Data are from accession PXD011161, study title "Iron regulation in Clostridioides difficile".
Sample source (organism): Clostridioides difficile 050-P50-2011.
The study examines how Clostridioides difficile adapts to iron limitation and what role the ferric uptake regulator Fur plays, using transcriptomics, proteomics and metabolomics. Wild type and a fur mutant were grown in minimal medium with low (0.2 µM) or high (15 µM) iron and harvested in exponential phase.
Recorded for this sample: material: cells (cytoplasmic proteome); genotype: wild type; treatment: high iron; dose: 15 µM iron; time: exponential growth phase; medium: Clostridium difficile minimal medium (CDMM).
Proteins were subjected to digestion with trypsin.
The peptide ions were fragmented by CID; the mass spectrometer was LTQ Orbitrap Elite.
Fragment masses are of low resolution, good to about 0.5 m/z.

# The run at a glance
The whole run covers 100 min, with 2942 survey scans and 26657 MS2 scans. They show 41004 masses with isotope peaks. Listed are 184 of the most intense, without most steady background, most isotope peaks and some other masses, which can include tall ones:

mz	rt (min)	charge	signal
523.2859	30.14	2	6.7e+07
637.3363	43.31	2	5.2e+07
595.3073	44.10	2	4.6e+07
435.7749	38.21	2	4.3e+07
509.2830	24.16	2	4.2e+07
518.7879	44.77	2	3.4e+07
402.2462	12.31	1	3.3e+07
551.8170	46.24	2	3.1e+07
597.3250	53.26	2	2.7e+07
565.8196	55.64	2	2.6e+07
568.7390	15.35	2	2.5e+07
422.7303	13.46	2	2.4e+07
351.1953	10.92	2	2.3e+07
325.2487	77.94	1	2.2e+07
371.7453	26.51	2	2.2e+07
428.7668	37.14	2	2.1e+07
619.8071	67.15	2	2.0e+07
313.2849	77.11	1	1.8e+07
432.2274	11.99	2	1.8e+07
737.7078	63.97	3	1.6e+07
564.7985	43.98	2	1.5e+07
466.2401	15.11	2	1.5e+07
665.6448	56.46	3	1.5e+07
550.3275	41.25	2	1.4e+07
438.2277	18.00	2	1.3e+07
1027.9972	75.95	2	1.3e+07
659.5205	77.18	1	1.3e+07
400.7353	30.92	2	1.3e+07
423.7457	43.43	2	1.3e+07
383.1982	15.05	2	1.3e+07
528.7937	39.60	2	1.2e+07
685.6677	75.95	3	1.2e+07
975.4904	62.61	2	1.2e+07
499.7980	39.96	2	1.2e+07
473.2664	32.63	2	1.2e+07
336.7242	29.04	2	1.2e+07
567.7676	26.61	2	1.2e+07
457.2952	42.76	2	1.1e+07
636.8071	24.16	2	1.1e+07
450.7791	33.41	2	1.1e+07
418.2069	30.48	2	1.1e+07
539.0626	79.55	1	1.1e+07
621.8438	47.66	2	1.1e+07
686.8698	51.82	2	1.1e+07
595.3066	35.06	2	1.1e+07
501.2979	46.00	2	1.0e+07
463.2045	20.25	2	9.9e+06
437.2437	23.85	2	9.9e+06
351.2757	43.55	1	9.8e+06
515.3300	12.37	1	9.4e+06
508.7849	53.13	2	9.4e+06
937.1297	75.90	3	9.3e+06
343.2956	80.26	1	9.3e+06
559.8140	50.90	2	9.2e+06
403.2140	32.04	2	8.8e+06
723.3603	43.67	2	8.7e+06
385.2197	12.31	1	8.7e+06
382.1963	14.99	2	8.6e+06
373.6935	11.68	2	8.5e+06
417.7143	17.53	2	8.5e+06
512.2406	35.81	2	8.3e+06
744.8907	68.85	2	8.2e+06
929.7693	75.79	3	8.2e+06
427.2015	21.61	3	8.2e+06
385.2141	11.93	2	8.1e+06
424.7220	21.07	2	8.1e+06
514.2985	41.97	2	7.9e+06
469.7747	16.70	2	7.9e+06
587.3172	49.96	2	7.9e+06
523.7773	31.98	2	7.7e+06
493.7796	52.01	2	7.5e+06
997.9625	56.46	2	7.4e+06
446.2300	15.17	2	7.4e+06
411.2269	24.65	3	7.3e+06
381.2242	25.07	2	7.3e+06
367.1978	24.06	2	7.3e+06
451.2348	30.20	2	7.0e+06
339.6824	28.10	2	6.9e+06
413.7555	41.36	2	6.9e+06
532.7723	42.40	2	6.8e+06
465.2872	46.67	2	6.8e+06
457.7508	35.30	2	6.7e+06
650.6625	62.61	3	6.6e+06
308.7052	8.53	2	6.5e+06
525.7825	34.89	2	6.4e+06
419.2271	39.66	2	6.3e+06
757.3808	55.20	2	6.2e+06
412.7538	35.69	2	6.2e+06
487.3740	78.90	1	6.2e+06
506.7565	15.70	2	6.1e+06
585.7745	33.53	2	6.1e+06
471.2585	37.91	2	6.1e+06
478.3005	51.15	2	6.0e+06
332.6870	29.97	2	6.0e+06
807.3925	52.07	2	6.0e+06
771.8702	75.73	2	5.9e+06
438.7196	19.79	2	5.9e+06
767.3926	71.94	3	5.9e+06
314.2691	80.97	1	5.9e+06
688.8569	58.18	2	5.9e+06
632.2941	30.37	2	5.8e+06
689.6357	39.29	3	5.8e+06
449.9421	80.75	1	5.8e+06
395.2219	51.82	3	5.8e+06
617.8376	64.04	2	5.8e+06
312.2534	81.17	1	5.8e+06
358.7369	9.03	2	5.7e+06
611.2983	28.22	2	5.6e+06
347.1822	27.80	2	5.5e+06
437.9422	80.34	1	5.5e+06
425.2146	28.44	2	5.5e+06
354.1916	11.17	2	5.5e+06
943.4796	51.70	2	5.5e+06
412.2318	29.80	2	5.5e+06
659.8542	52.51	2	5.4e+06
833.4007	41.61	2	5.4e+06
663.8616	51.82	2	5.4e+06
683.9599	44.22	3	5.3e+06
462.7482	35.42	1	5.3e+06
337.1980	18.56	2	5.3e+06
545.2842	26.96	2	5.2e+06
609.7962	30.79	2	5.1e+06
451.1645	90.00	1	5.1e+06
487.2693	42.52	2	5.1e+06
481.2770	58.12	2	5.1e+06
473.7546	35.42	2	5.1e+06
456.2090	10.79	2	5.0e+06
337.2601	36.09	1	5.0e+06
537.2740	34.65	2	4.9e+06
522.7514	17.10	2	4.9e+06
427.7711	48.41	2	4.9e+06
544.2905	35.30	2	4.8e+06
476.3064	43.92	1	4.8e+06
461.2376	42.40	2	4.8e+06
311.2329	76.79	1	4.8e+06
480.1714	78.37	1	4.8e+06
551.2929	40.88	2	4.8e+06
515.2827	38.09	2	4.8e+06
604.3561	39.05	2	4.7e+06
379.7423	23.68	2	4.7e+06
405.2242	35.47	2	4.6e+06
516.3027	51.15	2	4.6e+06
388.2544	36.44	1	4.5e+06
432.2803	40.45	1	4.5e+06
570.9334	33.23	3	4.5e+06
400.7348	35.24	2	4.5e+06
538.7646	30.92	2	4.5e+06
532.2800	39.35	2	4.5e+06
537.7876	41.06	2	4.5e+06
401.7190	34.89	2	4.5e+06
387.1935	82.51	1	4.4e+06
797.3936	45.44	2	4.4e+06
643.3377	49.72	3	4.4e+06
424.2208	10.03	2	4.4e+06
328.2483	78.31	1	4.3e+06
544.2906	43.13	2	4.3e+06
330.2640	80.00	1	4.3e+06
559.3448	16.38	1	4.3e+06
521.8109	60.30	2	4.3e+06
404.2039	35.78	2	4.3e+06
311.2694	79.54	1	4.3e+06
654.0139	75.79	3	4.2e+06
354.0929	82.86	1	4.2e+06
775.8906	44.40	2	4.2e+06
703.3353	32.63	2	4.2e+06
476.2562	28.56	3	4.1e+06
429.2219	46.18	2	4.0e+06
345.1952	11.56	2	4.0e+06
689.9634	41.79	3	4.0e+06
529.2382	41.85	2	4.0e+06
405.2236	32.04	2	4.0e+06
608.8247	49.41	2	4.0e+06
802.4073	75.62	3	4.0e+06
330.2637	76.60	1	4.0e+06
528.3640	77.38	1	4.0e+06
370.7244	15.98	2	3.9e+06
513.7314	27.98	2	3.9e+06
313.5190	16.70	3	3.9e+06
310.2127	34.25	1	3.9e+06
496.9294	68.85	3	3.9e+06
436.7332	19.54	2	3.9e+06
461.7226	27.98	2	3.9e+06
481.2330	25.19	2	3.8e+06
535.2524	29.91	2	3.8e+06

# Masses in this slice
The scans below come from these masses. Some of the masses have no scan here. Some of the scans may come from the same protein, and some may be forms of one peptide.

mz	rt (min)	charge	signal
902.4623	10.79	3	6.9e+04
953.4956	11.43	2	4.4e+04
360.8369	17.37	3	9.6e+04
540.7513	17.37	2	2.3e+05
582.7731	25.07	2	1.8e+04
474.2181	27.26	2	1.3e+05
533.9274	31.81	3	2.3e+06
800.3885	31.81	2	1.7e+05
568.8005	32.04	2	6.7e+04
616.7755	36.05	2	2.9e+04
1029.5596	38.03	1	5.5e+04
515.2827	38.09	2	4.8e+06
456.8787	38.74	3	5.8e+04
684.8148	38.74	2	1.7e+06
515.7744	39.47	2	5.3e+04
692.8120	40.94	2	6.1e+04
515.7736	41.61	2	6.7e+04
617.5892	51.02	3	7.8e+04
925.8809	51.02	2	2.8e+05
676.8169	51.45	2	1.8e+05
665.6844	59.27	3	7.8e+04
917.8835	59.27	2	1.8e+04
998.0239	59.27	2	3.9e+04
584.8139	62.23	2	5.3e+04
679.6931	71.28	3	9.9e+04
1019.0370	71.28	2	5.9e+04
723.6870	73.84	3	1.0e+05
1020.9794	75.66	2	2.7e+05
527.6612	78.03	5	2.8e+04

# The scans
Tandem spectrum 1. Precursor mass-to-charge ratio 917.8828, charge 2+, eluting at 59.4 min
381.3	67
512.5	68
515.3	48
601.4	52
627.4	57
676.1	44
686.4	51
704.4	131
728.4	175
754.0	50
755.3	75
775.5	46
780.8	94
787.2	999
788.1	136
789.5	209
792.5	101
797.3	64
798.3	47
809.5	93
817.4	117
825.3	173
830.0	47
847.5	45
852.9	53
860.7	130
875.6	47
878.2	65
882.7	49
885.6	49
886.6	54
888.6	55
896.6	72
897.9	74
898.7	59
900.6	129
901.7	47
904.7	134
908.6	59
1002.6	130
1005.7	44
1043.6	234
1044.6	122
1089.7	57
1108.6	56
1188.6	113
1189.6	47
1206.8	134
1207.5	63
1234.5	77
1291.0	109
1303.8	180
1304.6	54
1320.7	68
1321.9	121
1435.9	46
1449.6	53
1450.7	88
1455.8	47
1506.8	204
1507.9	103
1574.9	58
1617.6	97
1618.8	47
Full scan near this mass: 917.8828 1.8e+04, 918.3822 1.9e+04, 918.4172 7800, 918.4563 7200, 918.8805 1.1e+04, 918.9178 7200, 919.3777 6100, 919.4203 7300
Suggested sequence: DAAAGENYEWTDMYAK
Conf.: near certain
Protein: Rubrerythrin (rbr, Q18A24)
Matched peaks:
1043.6 y8
789.5 y13^2
1506.8 y12
1303.8 y10-17
728.4 y6
825.3 y14^2
1206.8 y9
860.7 y15^2
1044.6 y8 isotope
1188.6 y9-18
1507.9 y12 isotope
792.5 b8
1617.6 b14
896.6 y7-18
1320.7 y10
512.5 y4
381.3 y3
627.4 y5
1089.7 b10-18
1304.6 y10-17 isotope
1449.6 y11
601.4 a7
754.0 y12^2
515.3 b6
1618.8 b14 isotope
775.5 b8-17

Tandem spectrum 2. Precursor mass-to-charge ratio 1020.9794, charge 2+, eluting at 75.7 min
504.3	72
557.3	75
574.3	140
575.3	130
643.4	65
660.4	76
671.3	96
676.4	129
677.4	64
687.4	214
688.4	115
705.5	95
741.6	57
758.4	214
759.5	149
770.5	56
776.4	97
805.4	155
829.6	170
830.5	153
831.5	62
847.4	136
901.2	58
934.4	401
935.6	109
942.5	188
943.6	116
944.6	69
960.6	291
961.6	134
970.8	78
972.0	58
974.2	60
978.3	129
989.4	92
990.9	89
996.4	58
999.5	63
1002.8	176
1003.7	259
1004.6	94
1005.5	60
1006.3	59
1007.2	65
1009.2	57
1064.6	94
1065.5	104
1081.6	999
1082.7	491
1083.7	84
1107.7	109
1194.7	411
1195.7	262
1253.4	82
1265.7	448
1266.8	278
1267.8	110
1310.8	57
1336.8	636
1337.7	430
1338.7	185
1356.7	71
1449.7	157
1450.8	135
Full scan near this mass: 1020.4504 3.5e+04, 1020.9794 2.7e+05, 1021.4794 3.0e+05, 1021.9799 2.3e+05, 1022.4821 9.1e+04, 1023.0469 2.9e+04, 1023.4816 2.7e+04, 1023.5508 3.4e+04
Suggested sequence: EGYNQIAAIFEETANNEK
Conf.: near certain
Protein: Rubrerythrin (rbr, Q18A24)
Matched peaks:
1081.6 y9
1336.8 y12
1082.7 y9 isotope
1265.7 y11
1337.7 y12 isotope
1194.7 y10
934.4 y8
960.6 b9
1266.8 y11 isotope
1195.7 y10 isotope
758.4 b7-18
687.4 b6-18
942.5 b9-18
829.6 b8-18
1449.7 y13 or b13-17
805.4 y7
574.3 b5-18
847.4 b8
961.6 b9 isotope
575.3 y5 or b5-17
676.4 y6
943.6 b9-18 isotope
935.6 y8 isotope
1107.7 b10
776.4 b7
705.5 b6
557.3 y5-18
504.3 y4

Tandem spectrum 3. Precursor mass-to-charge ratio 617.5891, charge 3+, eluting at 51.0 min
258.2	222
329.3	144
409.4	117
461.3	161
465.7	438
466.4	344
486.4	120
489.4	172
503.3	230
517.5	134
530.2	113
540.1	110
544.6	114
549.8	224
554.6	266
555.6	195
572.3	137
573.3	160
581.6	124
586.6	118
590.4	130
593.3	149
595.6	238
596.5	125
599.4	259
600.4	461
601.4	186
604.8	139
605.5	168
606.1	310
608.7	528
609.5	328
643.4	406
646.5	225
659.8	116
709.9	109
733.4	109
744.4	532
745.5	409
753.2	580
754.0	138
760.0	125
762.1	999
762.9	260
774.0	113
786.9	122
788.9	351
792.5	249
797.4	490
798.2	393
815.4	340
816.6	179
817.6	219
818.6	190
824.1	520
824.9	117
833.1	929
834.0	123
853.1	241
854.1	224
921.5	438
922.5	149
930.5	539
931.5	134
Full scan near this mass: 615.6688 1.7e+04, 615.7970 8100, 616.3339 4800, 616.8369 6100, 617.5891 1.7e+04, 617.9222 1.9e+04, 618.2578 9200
Compared with scan 1, this peptide measures about 15.99 Da heavier. Moved by the same mass, divided by the ion's charge: scan 1's y5 to 643.4, y6 to 744.4, y12^2 to 762.1, y13^2 to 797.4, y14^2 to 833.1.
Suggested sequence: DAAAGENYEWTDM(+15.99)YAK
Conf.: near certain
Protein: Rubrerythrin (rbr, Q18A24)
Matched peaks:
762.1 y12^2
833.1 y14^2
930.5 y7
744.4 y6
797.4 y13^2
921.5 b9
643.4 y5
853.1 b15^2
258.2 b3
817.6 b14^2
461.3 b9^2
922.5 b9 isotope
329.3 b4
604.8 b11^2
931.5 y7 isotope
530.2 y8^2
733.4 y11^2

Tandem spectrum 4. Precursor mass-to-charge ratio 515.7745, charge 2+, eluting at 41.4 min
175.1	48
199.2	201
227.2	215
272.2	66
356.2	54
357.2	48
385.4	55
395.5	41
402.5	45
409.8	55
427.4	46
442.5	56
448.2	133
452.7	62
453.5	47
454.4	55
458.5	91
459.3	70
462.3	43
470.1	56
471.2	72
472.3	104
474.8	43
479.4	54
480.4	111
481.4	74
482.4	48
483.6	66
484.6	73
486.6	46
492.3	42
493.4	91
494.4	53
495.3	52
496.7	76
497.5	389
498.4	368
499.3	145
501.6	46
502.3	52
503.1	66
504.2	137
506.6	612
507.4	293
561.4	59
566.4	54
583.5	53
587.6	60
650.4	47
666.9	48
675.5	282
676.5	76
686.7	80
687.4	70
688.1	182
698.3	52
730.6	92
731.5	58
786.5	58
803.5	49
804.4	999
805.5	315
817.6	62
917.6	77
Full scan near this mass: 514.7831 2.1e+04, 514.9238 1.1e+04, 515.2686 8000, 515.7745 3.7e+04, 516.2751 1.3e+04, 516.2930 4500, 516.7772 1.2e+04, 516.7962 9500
Suggested sequence: LLENLN(+0.98)EGK
Conf.: near certain
Protein: Rubrerythrin (rbr, Q18A24)
Matched peaks:
804.4 y7
506.6 precursor-18^2
805.5 y7 isotope
675.5 y6
227.2 b2
199.2 a2
448.2 y4
917.6 y8
676.5 y6 isotope
561.4 y5
356.2 b3
566.4 b5-17
583.5 b5

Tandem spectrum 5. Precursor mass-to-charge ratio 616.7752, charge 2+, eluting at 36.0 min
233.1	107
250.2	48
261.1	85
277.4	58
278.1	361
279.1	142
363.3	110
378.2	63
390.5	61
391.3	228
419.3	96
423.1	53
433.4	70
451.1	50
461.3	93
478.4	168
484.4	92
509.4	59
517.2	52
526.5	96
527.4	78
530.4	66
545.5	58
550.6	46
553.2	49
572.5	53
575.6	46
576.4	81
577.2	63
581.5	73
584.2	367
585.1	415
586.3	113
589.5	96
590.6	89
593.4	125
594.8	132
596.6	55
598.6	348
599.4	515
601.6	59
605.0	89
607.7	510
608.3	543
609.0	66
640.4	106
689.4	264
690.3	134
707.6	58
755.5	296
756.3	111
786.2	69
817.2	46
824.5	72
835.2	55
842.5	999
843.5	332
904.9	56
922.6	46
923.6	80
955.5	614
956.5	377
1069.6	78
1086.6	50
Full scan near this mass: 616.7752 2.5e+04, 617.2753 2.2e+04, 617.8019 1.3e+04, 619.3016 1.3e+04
Suggested sequence: YNLSDNYSEK
Conf.: near certain
Protein: Tellurium resistance protein (terD_5, A0AAX3GWQ7)
Matched peaks:
842.5 y7
955.5 y8
607.7 precursor-18^2
956.5 y8 isotope
278.1 b2
843.5 y7 isotope
755.5 y6
689.4 b6-18
391.3 b3
478.4 b4
593.4 b5
756.3 y6 isotope
363.3 y3 or a3
640.4 y5
526.5 y4
461.3 b4-17
261.1 b2-17
576.4 b5-17
824.5 y7-18
378.2 y6^2
509.4 y4-17
1086.6 b9
250.2 a2

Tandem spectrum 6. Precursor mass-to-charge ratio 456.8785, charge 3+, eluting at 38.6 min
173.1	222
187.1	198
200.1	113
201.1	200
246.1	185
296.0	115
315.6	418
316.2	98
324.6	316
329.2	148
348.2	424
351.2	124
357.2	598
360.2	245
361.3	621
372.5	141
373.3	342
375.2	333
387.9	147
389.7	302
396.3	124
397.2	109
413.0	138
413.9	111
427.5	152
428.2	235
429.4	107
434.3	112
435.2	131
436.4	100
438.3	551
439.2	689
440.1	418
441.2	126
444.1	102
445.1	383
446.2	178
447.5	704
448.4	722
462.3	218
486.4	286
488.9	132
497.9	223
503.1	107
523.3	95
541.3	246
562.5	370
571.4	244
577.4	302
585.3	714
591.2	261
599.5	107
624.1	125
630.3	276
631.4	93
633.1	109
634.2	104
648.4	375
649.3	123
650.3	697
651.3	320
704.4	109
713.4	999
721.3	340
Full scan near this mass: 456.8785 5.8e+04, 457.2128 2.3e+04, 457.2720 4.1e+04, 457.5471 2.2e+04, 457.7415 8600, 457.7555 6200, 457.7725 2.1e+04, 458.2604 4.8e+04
Suggested sequence: NLM(+15.99)AGFAGESEAR
Conf.: near certain
Protein: Rubrerythrin (rbr, Q18A24)
Matched peaks:
650.3 b6
361.3 b7^2
648.4 y6
562.5 b11^2
721.3 b7
375.2 y3 or b3
651.3 b6 isotope
324.6 y6^2
389.7 b8^2
591.2 y5
360.2 y7^2
571.4 y11^2
428.2 b4-18
497.9 y10^2 or b10^2
462.3 y4
246.1 y2
649.3 y6 isotope
200.1 a2
503.1 b5

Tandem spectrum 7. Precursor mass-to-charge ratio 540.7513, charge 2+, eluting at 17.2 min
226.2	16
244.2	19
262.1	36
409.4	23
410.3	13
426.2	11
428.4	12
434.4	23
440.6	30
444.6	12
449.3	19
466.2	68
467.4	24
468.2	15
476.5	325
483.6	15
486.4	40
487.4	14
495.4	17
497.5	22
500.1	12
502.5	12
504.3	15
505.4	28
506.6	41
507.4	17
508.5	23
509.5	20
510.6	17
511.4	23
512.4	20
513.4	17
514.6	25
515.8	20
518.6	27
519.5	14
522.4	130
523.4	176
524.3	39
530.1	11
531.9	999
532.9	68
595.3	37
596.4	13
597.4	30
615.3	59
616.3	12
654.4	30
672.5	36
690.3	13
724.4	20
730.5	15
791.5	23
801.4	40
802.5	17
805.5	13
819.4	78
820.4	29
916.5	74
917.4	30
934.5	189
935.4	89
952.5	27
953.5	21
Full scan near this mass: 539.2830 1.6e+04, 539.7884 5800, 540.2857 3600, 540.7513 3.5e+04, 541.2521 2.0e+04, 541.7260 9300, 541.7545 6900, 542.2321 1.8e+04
Suggested sequence: EAREEGFDK
Conf.: near certain
Protein: Rubrerythrin (rbr, Q18A24)
Matched peaks:
531.9 precursor-18^2
476.5 y8^2
934.5 b8
935.4 b8 isotope
819.4 b7
916.5 b8-18
466.2 y4
615.3 b5
801.4 b7-18
486.4 b4
595.3 y5
262.1 y2
672.5 b6
654.4 b6-18
597.4 b5-18
820.4 b7 isotope
467.4 y4 isotope
409.4 y3
724.4 y6
802.5 b7-18 isotope
487.4 b4 isotope
596.4 y5 isotope
616.3 b5 isotope

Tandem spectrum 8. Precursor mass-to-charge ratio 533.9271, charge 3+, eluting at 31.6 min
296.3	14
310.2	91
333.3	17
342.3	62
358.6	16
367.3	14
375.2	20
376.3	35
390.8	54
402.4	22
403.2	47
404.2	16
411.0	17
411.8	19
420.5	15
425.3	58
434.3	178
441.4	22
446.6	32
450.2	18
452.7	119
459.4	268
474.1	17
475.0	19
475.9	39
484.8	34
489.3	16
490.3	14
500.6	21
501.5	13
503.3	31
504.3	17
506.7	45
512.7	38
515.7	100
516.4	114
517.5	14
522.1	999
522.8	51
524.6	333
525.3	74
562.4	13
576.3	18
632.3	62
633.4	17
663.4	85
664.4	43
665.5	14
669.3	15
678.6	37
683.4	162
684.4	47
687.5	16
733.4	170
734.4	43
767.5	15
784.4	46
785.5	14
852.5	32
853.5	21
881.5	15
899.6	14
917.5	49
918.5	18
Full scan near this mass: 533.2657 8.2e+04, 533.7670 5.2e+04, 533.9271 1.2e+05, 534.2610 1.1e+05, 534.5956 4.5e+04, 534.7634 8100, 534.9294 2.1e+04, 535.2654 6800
Suggested sequence: LLHDGM(+15.99)PSTEENLK
Conf.: very likely
Protein: Rubrerythrin (rbr, Q18A24)
Matched peaks:
459.4 y8^2
434.3 b8^2
733.4 y6
683.4 b6
452.7 y12-18^3
342.3 b6^2
632.3 y5
390.8 b7^2
917.5 y8
684.4 b6 isotope
734.4 y6 isotope
484.8 b9^2
503.3 y4
918.5 y8 isotope
633.4 y5 isotope

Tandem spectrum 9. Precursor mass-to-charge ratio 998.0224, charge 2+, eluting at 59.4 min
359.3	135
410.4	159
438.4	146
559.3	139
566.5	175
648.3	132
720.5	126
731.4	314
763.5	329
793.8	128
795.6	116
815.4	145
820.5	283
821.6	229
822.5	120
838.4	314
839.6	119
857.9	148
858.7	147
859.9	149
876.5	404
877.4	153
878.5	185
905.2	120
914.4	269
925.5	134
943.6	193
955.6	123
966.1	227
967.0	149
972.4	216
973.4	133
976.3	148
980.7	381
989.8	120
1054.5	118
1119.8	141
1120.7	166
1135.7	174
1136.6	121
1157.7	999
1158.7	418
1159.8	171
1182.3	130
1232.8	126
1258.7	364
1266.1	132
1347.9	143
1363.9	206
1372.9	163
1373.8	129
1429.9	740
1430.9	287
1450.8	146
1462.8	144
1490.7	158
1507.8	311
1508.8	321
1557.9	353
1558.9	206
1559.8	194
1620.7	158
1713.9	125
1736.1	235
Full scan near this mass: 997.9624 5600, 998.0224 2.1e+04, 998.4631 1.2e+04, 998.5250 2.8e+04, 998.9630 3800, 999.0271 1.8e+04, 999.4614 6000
Suggested sequence: PAIGVGAGNTPAIIDDSADIK
Conf.: near certain
Protein: Aldehyde-alcohol dehydrogenase (adhE_1, A0AB74Q8D4)
Matched peaks:
1157.7 y11
1429.9 y14
1158.7 y11 isotope
876.5 y8
1258.7 y12
1557.9 y16
763.5 y7
1430.9 y14 isotope
820.5 b10-18
914.4 y19^2
1736.1 b19
1558.9 y16 isotope
566.5 b7
1372.9 y13
410.4 a5
877.4 y8 isotope
438.4 b5
1462.8 b16
1347.9 b15
1119.8 b13
1373.8 y13 isotope
1232.8 b14
720.5 b9-17
1713.9 y18
905.2 y19-18^2

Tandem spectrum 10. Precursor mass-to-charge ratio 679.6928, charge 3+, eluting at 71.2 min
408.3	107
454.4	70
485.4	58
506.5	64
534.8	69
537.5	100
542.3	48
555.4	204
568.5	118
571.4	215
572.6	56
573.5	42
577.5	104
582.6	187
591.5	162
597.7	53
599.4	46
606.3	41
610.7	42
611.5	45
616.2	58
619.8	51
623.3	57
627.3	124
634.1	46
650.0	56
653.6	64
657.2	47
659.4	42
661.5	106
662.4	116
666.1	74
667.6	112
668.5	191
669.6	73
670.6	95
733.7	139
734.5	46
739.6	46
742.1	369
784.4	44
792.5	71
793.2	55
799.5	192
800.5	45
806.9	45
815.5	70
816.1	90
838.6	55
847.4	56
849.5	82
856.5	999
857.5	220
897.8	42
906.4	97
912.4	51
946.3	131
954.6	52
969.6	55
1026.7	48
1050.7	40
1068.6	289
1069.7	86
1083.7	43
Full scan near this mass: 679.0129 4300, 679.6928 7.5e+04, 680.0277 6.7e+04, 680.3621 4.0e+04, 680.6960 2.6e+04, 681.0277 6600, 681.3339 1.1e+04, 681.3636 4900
Suggested sequence: ILINTPSSQGGIGDLYNFK
Conf.: near certain
Protein: Aldehyde-alcohol dehydrogenase (adhE_1, A0AB74Q8D4)
Matched peaks:
856.5 y7
742.1 y14^2
1068.6 b11
857.5 y7 isotope
571.4 y4
555.4 b5
799.5 y6
668.5 b14-18^2
582.6 b12-18^2
591.5 b12^2
946.3 b18^2
408.3 y3
537.5 b5-18
906.4 y17^2
1069.7 b11 isotope
849.5 y16^2
792.5 y15^2
454.4 b4
815.5 b16^2
534.8 b11^2
572.6 y4 isotope
650.0 y12^2
969.6 y8
954.6 b9
542.3 y10^2
1026.7 y9
739.6 b7
800.5 y6 isotope
1083.7 y10

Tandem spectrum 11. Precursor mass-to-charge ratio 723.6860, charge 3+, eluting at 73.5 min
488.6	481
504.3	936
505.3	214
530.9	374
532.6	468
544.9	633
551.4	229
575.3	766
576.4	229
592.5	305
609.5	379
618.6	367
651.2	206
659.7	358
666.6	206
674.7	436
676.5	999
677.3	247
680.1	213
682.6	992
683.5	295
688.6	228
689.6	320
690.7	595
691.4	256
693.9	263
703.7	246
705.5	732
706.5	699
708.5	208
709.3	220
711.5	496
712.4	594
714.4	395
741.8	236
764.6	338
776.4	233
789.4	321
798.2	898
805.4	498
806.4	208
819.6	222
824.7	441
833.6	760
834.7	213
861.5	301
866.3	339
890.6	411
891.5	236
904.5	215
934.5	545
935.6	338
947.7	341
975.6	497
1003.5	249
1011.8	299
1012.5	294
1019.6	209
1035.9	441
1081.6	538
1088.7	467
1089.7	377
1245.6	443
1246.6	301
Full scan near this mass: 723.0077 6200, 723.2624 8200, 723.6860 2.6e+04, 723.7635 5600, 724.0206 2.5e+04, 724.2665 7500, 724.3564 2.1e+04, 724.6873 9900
Relative to scan 2, this peptide measures about 128.09 Da heavier. The peaks in common include that scan's y4, y6, y7, y8 and y9. Moved by the same mass: scan 2's b7 to 904.5 (b8 here), b8 to 975.6 (b9 here), b9 to 1088.7 (b10 here).
Suggested sequence: KEGYNQIAAIFEETANNEK
Conf.: near certain
Protein: Rubrerythrin (rbr, Q18A24)
Matched peaks:
676.5 y6
504.3 y4
798.2 b14^2
575.3 y5
833.6 b15^2 or b7
544.9 b10^2
934.5 y8
1081.6 y9
805.4 y7
975.6 b9
488.6 b9^2
1088.7 b10
890.6 b16^2
1089.7 b10 isotope
618.6 b11^2
947.7 b17^2
935.6 y8 isotope
789.4 y14^2
677.3 y6 isotope
576.4 y5 isotope
904.5 b8
505.3 y4 isotope
806.4 y7 isotope

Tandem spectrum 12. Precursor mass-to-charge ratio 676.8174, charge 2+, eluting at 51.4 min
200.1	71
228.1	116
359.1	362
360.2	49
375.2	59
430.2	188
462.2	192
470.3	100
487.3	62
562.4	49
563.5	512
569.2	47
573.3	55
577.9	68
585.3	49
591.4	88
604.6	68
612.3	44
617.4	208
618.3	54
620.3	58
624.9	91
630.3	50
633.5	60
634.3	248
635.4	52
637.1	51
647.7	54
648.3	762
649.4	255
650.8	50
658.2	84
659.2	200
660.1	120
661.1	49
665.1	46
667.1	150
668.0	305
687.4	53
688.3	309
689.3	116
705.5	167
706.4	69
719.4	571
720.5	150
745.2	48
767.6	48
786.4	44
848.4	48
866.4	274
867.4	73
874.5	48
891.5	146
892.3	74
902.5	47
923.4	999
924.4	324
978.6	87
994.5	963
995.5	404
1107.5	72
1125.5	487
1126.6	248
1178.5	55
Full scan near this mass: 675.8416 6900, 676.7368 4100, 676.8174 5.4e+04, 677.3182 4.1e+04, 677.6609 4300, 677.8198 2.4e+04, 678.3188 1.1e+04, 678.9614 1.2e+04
Against scan 6, this peptide measures about 15.99 Da lighter. Recurring here: scan 6's y4, y5 and y6. Moved by the same mass, divided by the ion's charge: that scan's b5 to 487.3, b6 to 634.3, b7 to 705.5, y11^2 to 563.5.
Suggested sequence: NLMAGFAGESEAR
Conf.: near certain
Protein: Rubrerythrin (rbr, Q18A24)
Matched peaks:
923.4 y9
994.5 y10
648.3 y6
719.4 y7
563.5 y11^2
1125.5 y11
995.5 y10 isotope
359.1 b3
924.4 y9 isotope
688.3 b7-17
668.0 precursor-18^2
866.4 y8
649.4 y6 isotope
634.3 b6
1126.6 y11 isotope
617.4 b6-17
462.2 y4
430.2 b4
705.5 b7
720.5 y7 isotope
891.5 b9
689.3 b7-17 isotope
228.1 b2
470.3 b5-17
591.4 y5
978.6 b10
892.3 b9 isotope
867.4 y8 isotope
200.1 a2
706.4 b7 isotope
487.3 b5
375.2 y3
573.3 y5-18
1178.5 b12
618.3 b6-17 isotope
687.4 b7-18
635.4 b6 isotope
630.3 y6-18
874.5 b9-17
848.4 y8-18

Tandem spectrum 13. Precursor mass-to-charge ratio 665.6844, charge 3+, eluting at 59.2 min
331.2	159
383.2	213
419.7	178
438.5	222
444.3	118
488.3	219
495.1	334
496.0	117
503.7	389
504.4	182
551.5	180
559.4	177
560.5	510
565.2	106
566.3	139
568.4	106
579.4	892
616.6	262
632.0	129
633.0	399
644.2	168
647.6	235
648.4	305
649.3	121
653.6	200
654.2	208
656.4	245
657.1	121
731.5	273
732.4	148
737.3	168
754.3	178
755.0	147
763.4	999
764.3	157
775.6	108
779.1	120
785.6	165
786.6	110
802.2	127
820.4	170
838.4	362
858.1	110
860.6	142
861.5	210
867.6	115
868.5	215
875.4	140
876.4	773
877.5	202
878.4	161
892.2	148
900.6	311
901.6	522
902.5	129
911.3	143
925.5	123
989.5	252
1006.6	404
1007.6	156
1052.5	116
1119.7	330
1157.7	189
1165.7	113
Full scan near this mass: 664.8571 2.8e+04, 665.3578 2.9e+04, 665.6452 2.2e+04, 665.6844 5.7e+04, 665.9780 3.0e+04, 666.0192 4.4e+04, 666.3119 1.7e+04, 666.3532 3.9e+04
Same neutral mass as scan 9, in a different charge state and at about the same time. Shared peaks include scan 9's b7, b13, y7, y8 and y11.
Suggested sequence: PAIGVGAGNTPAIIDDSADIK
Conf.: very likely
Protein: Aldehyde-alcohol dehydrogenase (adhE_1, A0AB74Q8D4)
Matched peaks:
763.4 y7
579.4 y11^2
876.4 y8
560.5 b13^2
1006.6 b12
503.7 b12^2
838.4 b10
1119.7 b13
648.4 y6
989.5 y9
868.5 b19^2
877.5 y8 isotope
1157.7 y11
551.5 b13-18^2
419.7 b10^2
737.3 b9
764.3 y7 isotope
1007.6 b12 isotope
566.3 b7
649.3 y6 isotope
775.6 b17^2

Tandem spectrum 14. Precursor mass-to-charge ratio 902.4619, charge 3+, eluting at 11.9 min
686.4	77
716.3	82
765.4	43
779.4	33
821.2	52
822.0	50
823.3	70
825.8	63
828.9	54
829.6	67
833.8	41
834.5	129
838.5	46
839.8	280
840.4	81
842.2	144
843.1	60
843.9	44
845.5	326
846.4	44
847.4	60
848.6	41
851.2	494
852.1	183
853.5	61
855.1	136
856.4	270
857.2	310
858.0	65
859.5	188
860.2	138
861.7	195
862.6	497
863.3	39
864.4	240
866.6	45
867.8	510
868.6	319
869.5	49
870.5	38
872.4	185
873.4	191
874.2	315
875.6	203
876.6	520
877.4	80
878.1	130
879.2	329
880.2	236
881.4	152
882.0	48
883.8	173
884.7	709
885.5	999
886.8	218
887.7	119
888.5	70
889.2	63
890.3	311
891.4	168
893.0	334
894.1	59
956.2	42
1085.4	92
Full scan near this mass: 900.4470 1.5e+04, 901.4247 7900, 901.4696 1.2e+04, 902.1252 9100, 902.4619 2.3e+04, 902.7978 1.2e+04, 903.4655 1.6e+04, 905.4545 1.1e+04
Suggested sequence: not identified

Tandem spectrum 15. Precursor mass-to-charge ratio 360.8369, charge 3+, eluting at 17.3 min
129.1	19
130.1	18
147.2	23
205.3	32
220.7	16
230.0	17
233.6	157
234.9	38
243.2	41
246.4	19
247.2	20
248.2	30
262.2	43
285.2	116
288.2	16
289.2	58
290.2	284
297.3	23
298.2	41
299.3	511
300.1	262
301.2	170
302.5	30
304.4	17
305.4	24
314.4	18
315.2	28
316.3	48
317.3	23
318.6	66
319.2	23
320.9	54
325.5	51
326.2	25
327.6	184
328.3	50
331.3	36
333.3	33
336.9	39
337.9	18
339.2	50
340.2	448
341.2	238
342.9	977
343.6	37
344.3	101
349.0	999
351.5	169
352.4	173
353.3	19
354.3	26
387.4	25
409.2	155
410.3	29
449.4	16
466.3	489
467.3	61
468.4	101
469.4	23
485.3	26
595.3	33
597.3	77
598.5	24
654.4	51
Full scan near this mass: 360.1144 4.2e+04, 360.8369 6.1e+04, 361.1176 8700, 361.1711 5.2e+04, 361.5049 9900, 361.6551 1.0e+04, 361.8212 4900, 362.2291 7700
The same neutral mass as scan 7, in a different charge state and at about the same time. The peaks in common include that scan's y2, y3, y4 and y5.
Suggested sequence: EAREEGFDK
Conf.: near certain
Protein: Rubrerythrin (rbr, Q18A24)
Matched peaks:
299.3 b5-18^2
466.3 y4
340.2 b3-17
327.6 b6-18^2
233.6 y4^2
409.2 y3
467.3 y4 isotope
262.2 y2
298.2 y5^2
595.3 y5
147.2 y1

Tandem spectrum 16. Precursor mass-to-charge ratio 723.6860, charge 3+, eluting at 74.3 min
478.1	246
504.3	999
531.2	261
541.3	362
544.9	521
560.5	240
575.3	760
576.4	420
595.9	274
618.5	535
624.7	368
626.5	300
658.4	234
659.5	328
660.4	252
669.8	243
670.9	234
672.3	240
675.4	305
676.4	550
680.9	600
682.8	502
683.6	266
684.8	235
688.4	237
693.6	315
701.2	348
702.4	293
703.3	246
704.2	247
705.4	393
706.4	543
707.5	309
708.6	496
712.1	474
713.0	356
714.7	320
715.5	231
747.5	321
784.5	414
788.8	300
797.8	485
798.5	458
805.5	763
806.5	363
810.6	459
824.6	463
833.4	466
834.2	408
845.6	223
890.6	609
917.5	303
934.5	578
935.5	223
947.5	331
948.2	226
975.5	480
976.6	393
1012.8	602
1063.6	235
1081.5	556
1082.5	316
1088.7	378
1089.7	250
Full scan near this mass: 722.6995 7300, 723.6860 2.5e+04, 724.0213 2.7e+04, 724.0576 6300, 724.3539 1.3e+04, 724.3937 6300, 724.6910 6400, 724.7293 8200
Same precursor as scan 11. Shared peaks include that scan's b16^2, b17^2, y4, y5, y6, y7, y8 and y9.
Suggested sequence: KEGYNQIAAIFEETANNEK
Conf.: near certain
Protein: Rubrerythrin (rbr, Q18A24)
Matched peaks:
504.3 y4
805.5 y7
575.3 y5
890.6 b16^2
934.5 y8
1081.5 y9
676.4 y6
618.5 b11^2
544.9 b10^2
797.8 b14^2
975.5 b9
833.4 b7 or b15^2
1088.7 b10
806.5 y7 isotope
541.3 y9^2
947.5 b17^2
747.5 b13^2
1082.5 y9 isotope
1089.7 b10 isotope
658.4 y6-18
935.5 y8 isotope

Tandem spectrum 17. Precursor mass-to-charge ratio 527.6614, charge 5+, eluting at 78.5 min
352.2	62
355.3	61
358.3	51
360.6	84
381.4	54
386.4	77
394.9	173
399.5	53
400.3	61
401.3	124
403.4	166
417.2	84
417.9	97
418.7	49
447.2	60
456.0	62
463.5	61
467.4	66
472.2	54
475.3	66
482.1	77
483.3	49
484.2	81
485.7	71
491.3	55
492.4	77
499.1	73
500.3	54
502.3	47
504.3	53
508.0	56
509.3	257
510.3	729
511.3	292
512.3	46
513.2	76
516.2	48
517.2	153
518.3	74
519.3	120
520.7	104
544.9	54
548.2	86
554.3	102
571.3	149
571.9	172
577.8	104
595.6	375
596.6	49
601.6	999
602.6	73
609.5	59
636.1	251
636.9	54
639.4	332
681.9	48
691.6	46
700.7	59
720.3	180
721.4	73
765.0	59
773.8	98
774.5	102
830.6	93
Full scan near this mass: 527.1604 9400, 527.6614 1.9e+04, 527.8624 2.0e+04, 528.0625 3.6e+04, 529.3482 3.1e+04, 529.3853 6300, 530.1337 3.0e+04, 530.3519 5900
Suggested sequence: KEGYNQIAAIFEETANNEKEHAK
Conf.: near certain
Protein: Rubrerythrin (rbr, Q18A24)
Matched peaks:
601.6 y16^3
639.4 y17^3
636.1 y11^2
720.3 b6
571.3 y10^2
577.8 y15^3
554.3 y14^3
773.8 y13^2
830.6 y14^2
360.6 b6^2
417.2 b7^2
484.2 y4
721.4 b6 isotope
355.3 y3

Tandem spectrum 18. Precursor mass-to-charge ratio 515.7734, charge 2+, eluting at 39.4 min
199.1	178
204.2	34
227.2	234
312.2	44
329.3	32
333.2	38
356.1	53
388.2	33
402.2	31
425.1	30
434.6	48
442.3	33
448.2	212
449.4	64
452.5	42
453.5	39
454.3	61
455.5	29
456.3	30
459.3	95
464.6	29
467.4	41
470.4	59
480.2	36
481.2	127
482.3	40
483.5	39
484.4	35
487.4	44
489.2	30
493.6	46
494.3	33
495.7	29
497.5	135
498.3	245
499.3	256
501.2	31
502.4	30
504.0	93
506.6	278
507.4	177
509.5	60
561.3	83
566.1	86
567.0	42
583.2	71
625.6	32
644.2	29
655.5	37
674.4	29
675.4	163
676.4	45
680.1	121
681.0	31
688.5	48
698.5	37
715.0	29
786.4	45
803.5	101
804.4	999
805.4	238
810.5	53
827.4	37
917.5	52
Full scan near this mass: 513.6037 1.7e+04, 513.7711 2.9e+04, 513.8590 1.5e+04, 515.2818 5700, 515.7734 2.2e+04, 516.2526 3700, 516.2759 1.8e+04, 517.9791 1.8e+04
Same precursor as scan 4, but 2 min earlier. The peaks in common include scan 4's b2, y4, y5, y6, y7 and y8.
Suggested sequence: LLENLN(+0.98)EGK
Conf.: near certain
Protein: Rubrerythrin (rbr, Q18A24)
Matched peaks:
804.4 y7
506.6 precursor-18^2
805.4 y7 isotope
227.2 b2
448.2 y4
199.1 a2
675.4 y6
459.3 y8^2
561.3 y5
449.4 y4 isotope
470.4 b4
810.5 b7-17
917.5 y8
786.4 y7-18
676.4 y6 isotope
333.2 y3
698.5 b6
827.4 b7
204.2 y2
442.3 a4

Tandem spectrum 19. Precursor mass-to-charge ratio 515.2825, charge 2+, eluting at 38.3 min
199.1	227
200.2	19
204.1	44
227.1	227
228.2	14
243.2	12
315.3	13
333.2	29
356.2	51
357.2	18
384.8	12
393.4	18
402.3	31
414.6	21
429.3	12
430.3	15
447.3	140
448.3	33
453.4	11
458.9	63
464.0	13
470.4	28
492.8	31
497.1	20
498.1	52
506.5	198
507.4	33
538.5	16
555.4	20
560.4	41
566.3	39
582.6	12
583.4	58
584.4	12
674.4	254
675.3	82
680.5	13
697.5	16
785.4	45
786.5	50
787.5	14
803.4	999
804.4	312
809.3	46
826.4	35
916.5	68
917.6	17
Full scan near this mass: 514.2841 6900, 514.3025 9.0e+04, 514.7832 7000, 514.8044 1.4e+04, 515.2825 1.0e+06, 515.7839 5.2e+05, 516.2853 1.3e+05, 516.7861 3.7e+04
Relative to scan 18, this peptide measures about 0.98 Da lighter. The peaks in common include scan 18's b2, b4, y2, y3 and y8^2.
Suggested sequence: LLENLNEGK
Conf.: near certain
Protein: Rubrerythrin (rbr, Q18A24)
Matched peaks:
803.4 y7
804.4 y7 isotope
674.4 y6
199.1 a2
227.1 b2
506.5 precursor-18^2
447.3 y4
675.3 y6 isotope
916.5 y8
458.9 y8^2
583.4 b5
356.2 b3
786.5 y7-17
785.4 y7-18
204.1 y2
560.4 y5
566.3 b5-17
826.4 b7
448.3 y4 isotope
402.3 y7^2
333.2 y3
470.4 b4
357.2 b3 isotope
917.6 y8 isotope
787.5 y7-17 isotope
584.4 b5 isotope

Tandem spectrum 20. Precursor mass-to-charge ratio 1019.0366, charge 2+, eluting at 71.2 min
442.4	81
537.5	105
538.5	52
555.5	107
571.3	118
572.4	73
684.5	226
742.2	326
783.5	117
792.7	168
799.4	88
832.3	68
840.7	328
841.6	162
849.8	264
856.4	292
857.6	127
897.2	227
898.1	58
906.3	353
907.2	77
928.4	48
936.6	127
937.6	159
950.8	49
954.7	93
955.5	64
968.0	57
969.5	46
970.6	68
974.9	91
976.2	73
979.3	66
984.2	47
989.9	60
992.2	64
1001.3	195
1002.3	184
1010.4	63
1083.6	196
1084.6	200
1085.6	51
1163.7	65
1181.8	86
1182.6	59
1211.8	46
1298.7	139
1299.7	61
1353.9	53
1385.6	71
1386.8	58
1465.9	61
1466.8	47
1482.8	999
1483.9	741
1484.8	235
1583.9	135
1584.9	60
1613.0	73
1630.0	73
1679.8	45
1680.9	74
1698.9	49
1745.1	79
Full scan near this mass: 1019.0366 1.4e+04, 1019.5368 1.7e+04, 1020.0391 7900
Same neutral mass as scan 10, at another charge and at about the same time. Shared peaks include that scan's y6, y7, y8, y10, y14^2, y15^2, y16^2 and y17^2.
Suggested sequence: ILINTPSSQGGIGDLYNFK
Conf.: near certain
Protein: Aldehyde-alcohol dehydrogenase (adhE_1, A0AB74Q8D4)
Matched peaks:
1482.8 y14
1483.9 y14 isotope
906.3 y17^2
840.7 y16-18^2
742.2 y14^2
856.4 y7
849.8 y16^2
897.2 y17-18^2
684.5 y5
1083.6 y10
792.7 y15^2
937.6 b9-17
1298.7 y12
1583.9 y15
857.6 y7 isotope
936.6 b9-18
571.3 y4
783.5 y15-18^2
555.5 b5
537.5 b5-18
954.7 b9
799.4 y6
1181.8 b12
1680.9 y16-17
1630.0 b16
1613.0 b16-17
1385.6 y13
1163.7 b12-18
955.5 b9 isotope
1299.7 y12 isotope
1465.9 y14-17
1584.9 y15 isotope
1182.6 b12 isotope
1386.8 y13 isotope
1353.9 b14
1211.8 y11
969.5 y8
1679.8 y16-18

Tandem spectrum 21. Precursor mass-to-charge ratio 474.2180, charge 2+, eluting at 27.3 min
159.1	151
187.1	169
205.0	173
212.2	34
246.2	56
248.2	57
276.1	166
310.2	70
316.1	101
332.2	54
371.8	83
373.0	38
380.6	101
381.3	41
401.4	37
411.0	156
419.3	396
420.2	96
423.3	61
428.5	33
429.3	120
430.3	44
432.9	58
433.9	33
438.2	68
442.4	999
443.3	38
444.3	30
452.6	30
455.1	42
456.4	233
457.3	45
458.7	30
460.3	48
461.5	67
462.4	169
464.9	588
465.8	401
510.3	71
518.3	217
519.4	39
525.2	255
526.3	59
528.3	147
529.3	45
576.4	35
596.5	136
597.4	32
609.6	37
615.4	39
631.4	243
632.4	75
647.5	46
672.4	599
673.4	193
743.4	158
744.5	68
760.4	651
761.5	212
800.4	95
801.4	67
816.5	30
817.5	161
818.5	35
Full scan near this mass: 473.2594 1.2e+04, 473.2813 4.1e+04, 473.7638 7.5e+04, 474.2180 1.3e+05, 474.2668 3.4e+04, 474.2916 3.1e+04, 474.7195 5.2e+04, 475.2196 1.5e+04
Suggested sequence: M(+15.99)GAFSQYK
Conf.: near certain
Protein: Aldehyde-alcohol dehydrogenase (adhE_1, A0AB74Q8D4)
Matched peaks:
672.4 y5
464.9 precursor-18^2
525.2 y4
673.4 y5 isotope
205.0 b2
187.1 b2-18
276.1 b3
743.4 y6
800.4 y7
510.3 b5
310.2 y2
438.2 y3
744.5 y6 isotope
801.4 b7
423.3 b4
526.3 y4 isotope
248.2 a3

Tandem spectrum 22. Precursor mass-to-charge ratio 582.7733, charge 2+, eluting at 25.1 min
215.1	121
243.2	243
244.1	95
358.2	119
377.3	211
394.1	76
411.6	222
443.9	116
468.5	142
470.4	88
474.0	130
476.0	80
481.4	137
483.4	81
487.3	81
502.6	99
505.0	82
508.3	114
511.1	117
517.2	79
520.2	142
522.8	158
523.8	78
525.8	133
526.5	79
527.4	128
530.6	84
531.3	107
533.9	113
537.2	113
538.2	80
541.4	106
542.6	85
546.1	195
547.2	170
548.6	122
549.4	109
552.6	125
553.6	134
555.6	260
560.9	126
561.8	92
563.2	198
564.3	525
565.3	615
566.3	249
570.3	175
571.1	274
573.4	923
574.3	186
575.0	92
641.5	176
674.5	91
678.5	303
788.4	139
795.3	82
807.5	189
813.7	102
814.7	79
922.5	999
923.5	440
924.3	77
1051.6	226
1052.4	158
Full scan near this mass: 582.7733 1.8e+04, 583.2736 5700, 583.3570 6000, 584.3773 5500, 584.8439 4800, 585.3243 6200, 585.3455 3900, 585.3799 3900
Suggested sequence: IEDEDSVTTR
Conf.: near certain
Protein: Cobyric acid synthase (cobQ, Q180T4)
Matched peaks:
922.5 y8
573.4 precursor-18^2
923.5 y8 isotope
678.5 y6
243.2 b2
1051.6 y9
377.3 y3
807.5 y7
1052.4 y9 isotope
788.4 b7
215.1 a2
358.2 b3
487.3 b4
517.2 y9-18^2
526.5 y9^2

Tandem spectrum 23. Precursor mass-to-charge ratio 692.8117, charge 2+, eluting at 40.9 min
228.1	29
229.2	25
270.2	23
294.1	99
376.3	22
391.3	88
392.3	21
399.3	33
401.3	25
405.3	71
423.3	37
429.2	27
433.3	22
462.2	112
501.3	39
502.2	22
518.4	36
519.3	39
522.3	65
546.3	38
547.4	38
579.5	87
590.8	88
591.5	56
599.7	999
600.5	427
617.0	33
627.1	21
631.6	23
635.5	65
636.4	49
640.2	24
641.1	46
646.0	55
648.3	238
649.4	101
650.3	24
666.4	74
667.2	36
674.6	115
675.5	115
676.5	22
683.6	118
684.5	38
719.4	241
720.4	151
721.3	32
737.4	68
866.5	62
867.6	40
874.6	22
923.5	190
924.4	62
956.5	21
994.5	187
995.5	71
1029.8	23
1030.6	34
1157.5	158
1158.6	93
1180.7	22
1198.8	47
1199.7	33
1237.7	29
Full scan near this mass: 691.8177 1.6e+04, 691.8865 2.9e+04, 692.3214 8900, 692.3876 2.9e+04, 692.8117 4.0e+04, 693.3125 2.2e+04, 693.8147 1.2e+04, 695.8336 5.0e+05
Against scan 12, the neutral mass is about 31.99 Da heavier. The peaks in common include that scan's y5, y6, y7, y8 and y10. Moved by the same mass: scan 12's b3 to 391.3, b5 to 519.3, b6 to 666.4, b7 to 737.4, y11 to 1157.5.
Suggested sequence: NLM(+31.99)AGFAGESEAR
Conf.: very likely
Protein: Rubrerythrin (rbr, Q18A24)
Matched peaks:
719.4 y7
648.3 y6
923.5 y9 or b9
994.5 y10
1157.5 y11
683.6 precursor-18^2
462.2 y4 or b4
649.4 y6 isotope
1158.6 y11 isotope
391.3 b3
579.5 y11^2
666.4 b6
995.5 y10 isotope
737.4 b7
866.5 y8
591.5 y5
867.6 y8 isotope
501.3 b5-18
519.3 b5
667.2 b6 isotope
392.3 b3 isotope

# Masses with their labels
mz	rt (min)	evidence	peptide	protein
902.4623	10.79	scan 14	no label	-
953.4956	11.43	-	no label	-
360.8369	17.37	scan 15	EAREEGFDK	rbr
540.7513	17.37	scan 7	EAREEGFDK	rbr
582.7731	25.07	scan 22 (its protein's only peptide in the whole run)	IEDEDSVTTR	cobQ (rests on one peptide)
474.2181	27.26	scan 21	M(+15.99)GAFSQYK	Aldehyde-alcohol dehydrogenase (A0AB74Q8D4)
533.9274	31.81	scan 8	LLHDGM(+15.99)PSTEENLK	rbr
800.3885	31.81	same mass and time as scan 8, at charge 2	LLHDGM(+15.99)PSTEENLK	rbr
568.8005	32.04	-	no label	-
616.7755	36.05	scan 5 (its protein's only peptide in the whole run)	YNLSDNYSEK	Tellurium resistance protein (A0AAX3GWQ7) (rests on one peptide)
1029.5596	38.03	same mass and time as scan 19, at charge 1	LLENLNEGK	rbr
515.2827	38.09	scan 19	LLENLNEGK	rbr
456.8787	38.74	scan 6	NLM(+15.99)AGFAGESEAR	rbr
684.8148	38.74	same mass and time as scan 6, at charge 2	NLM(+15.99)AGFAGESEAR	rbr
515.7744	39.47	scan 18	LLENLN(+0.98)EGK	rbr
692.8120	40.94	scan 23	NLM(+31.99)AGFAGESEAR	rbr
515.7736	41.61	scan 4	LLENLN(+0.98)EGK	rbr
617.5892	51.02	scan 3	DAAAGENYEWTDM(+15.99)YAK	rbr
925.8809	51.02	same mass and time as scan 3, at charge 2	DAAAGENYEWTDM(+15.99)YAK	rbr
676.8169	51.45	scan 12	NLMAGFAGESEAR	rbr
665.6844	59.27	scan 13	PAIGVGAGNTPAIIDDSADIK	Aldehyde-alcohol dehydrogenase (A0AB74Q8D4)
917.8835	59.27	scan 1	DAAAGENYEWTDMYAK	rbr
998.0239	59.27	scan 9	PAIGVGAGNTPAIIDDSADIK	Aldehyde-alcohol dehydrogenase (A0AB74Q8D4)
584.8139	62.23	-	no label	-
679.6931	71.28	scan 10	ILINTPSSQGGIGDLYNFK	Aldehyde-alcohol dehydrogenase (A0AB74Q8D4)
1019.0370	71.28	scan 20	ILINTPSSQGGIGDLYNFK	Aldehyde-alcohol dehydrogenase (A0AB74Q8D4)
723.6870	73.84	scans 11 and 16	KEGYNQIAAIFEETANNEK	rbr
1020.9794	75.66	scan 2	EGYNQIAAIFEETANNEK	rbr
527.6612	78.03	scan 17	KEGYNQIAAIFEETANNEKEHAK	rbr

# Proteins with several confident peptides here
- Scans 1, 2, 3, 4, 6, 7, 8, 11, 12, 15, 16, 17, 18, 19 and 23: 8 peptides of Rubrerythrin (rbr, Q18A24). These scans cover residues 11-23, 35-57, 62-91, 95-103 and 125-133 of its 178 residues.
- Scans 9, 10, 13, 20 and 21: 3 peptides of Aldehyde-alcohol dehydrogenase (adhE_1, A0AB74Q8D4). These scans cover residues 228-248, 414-432 and 781-788 of its 884 residues.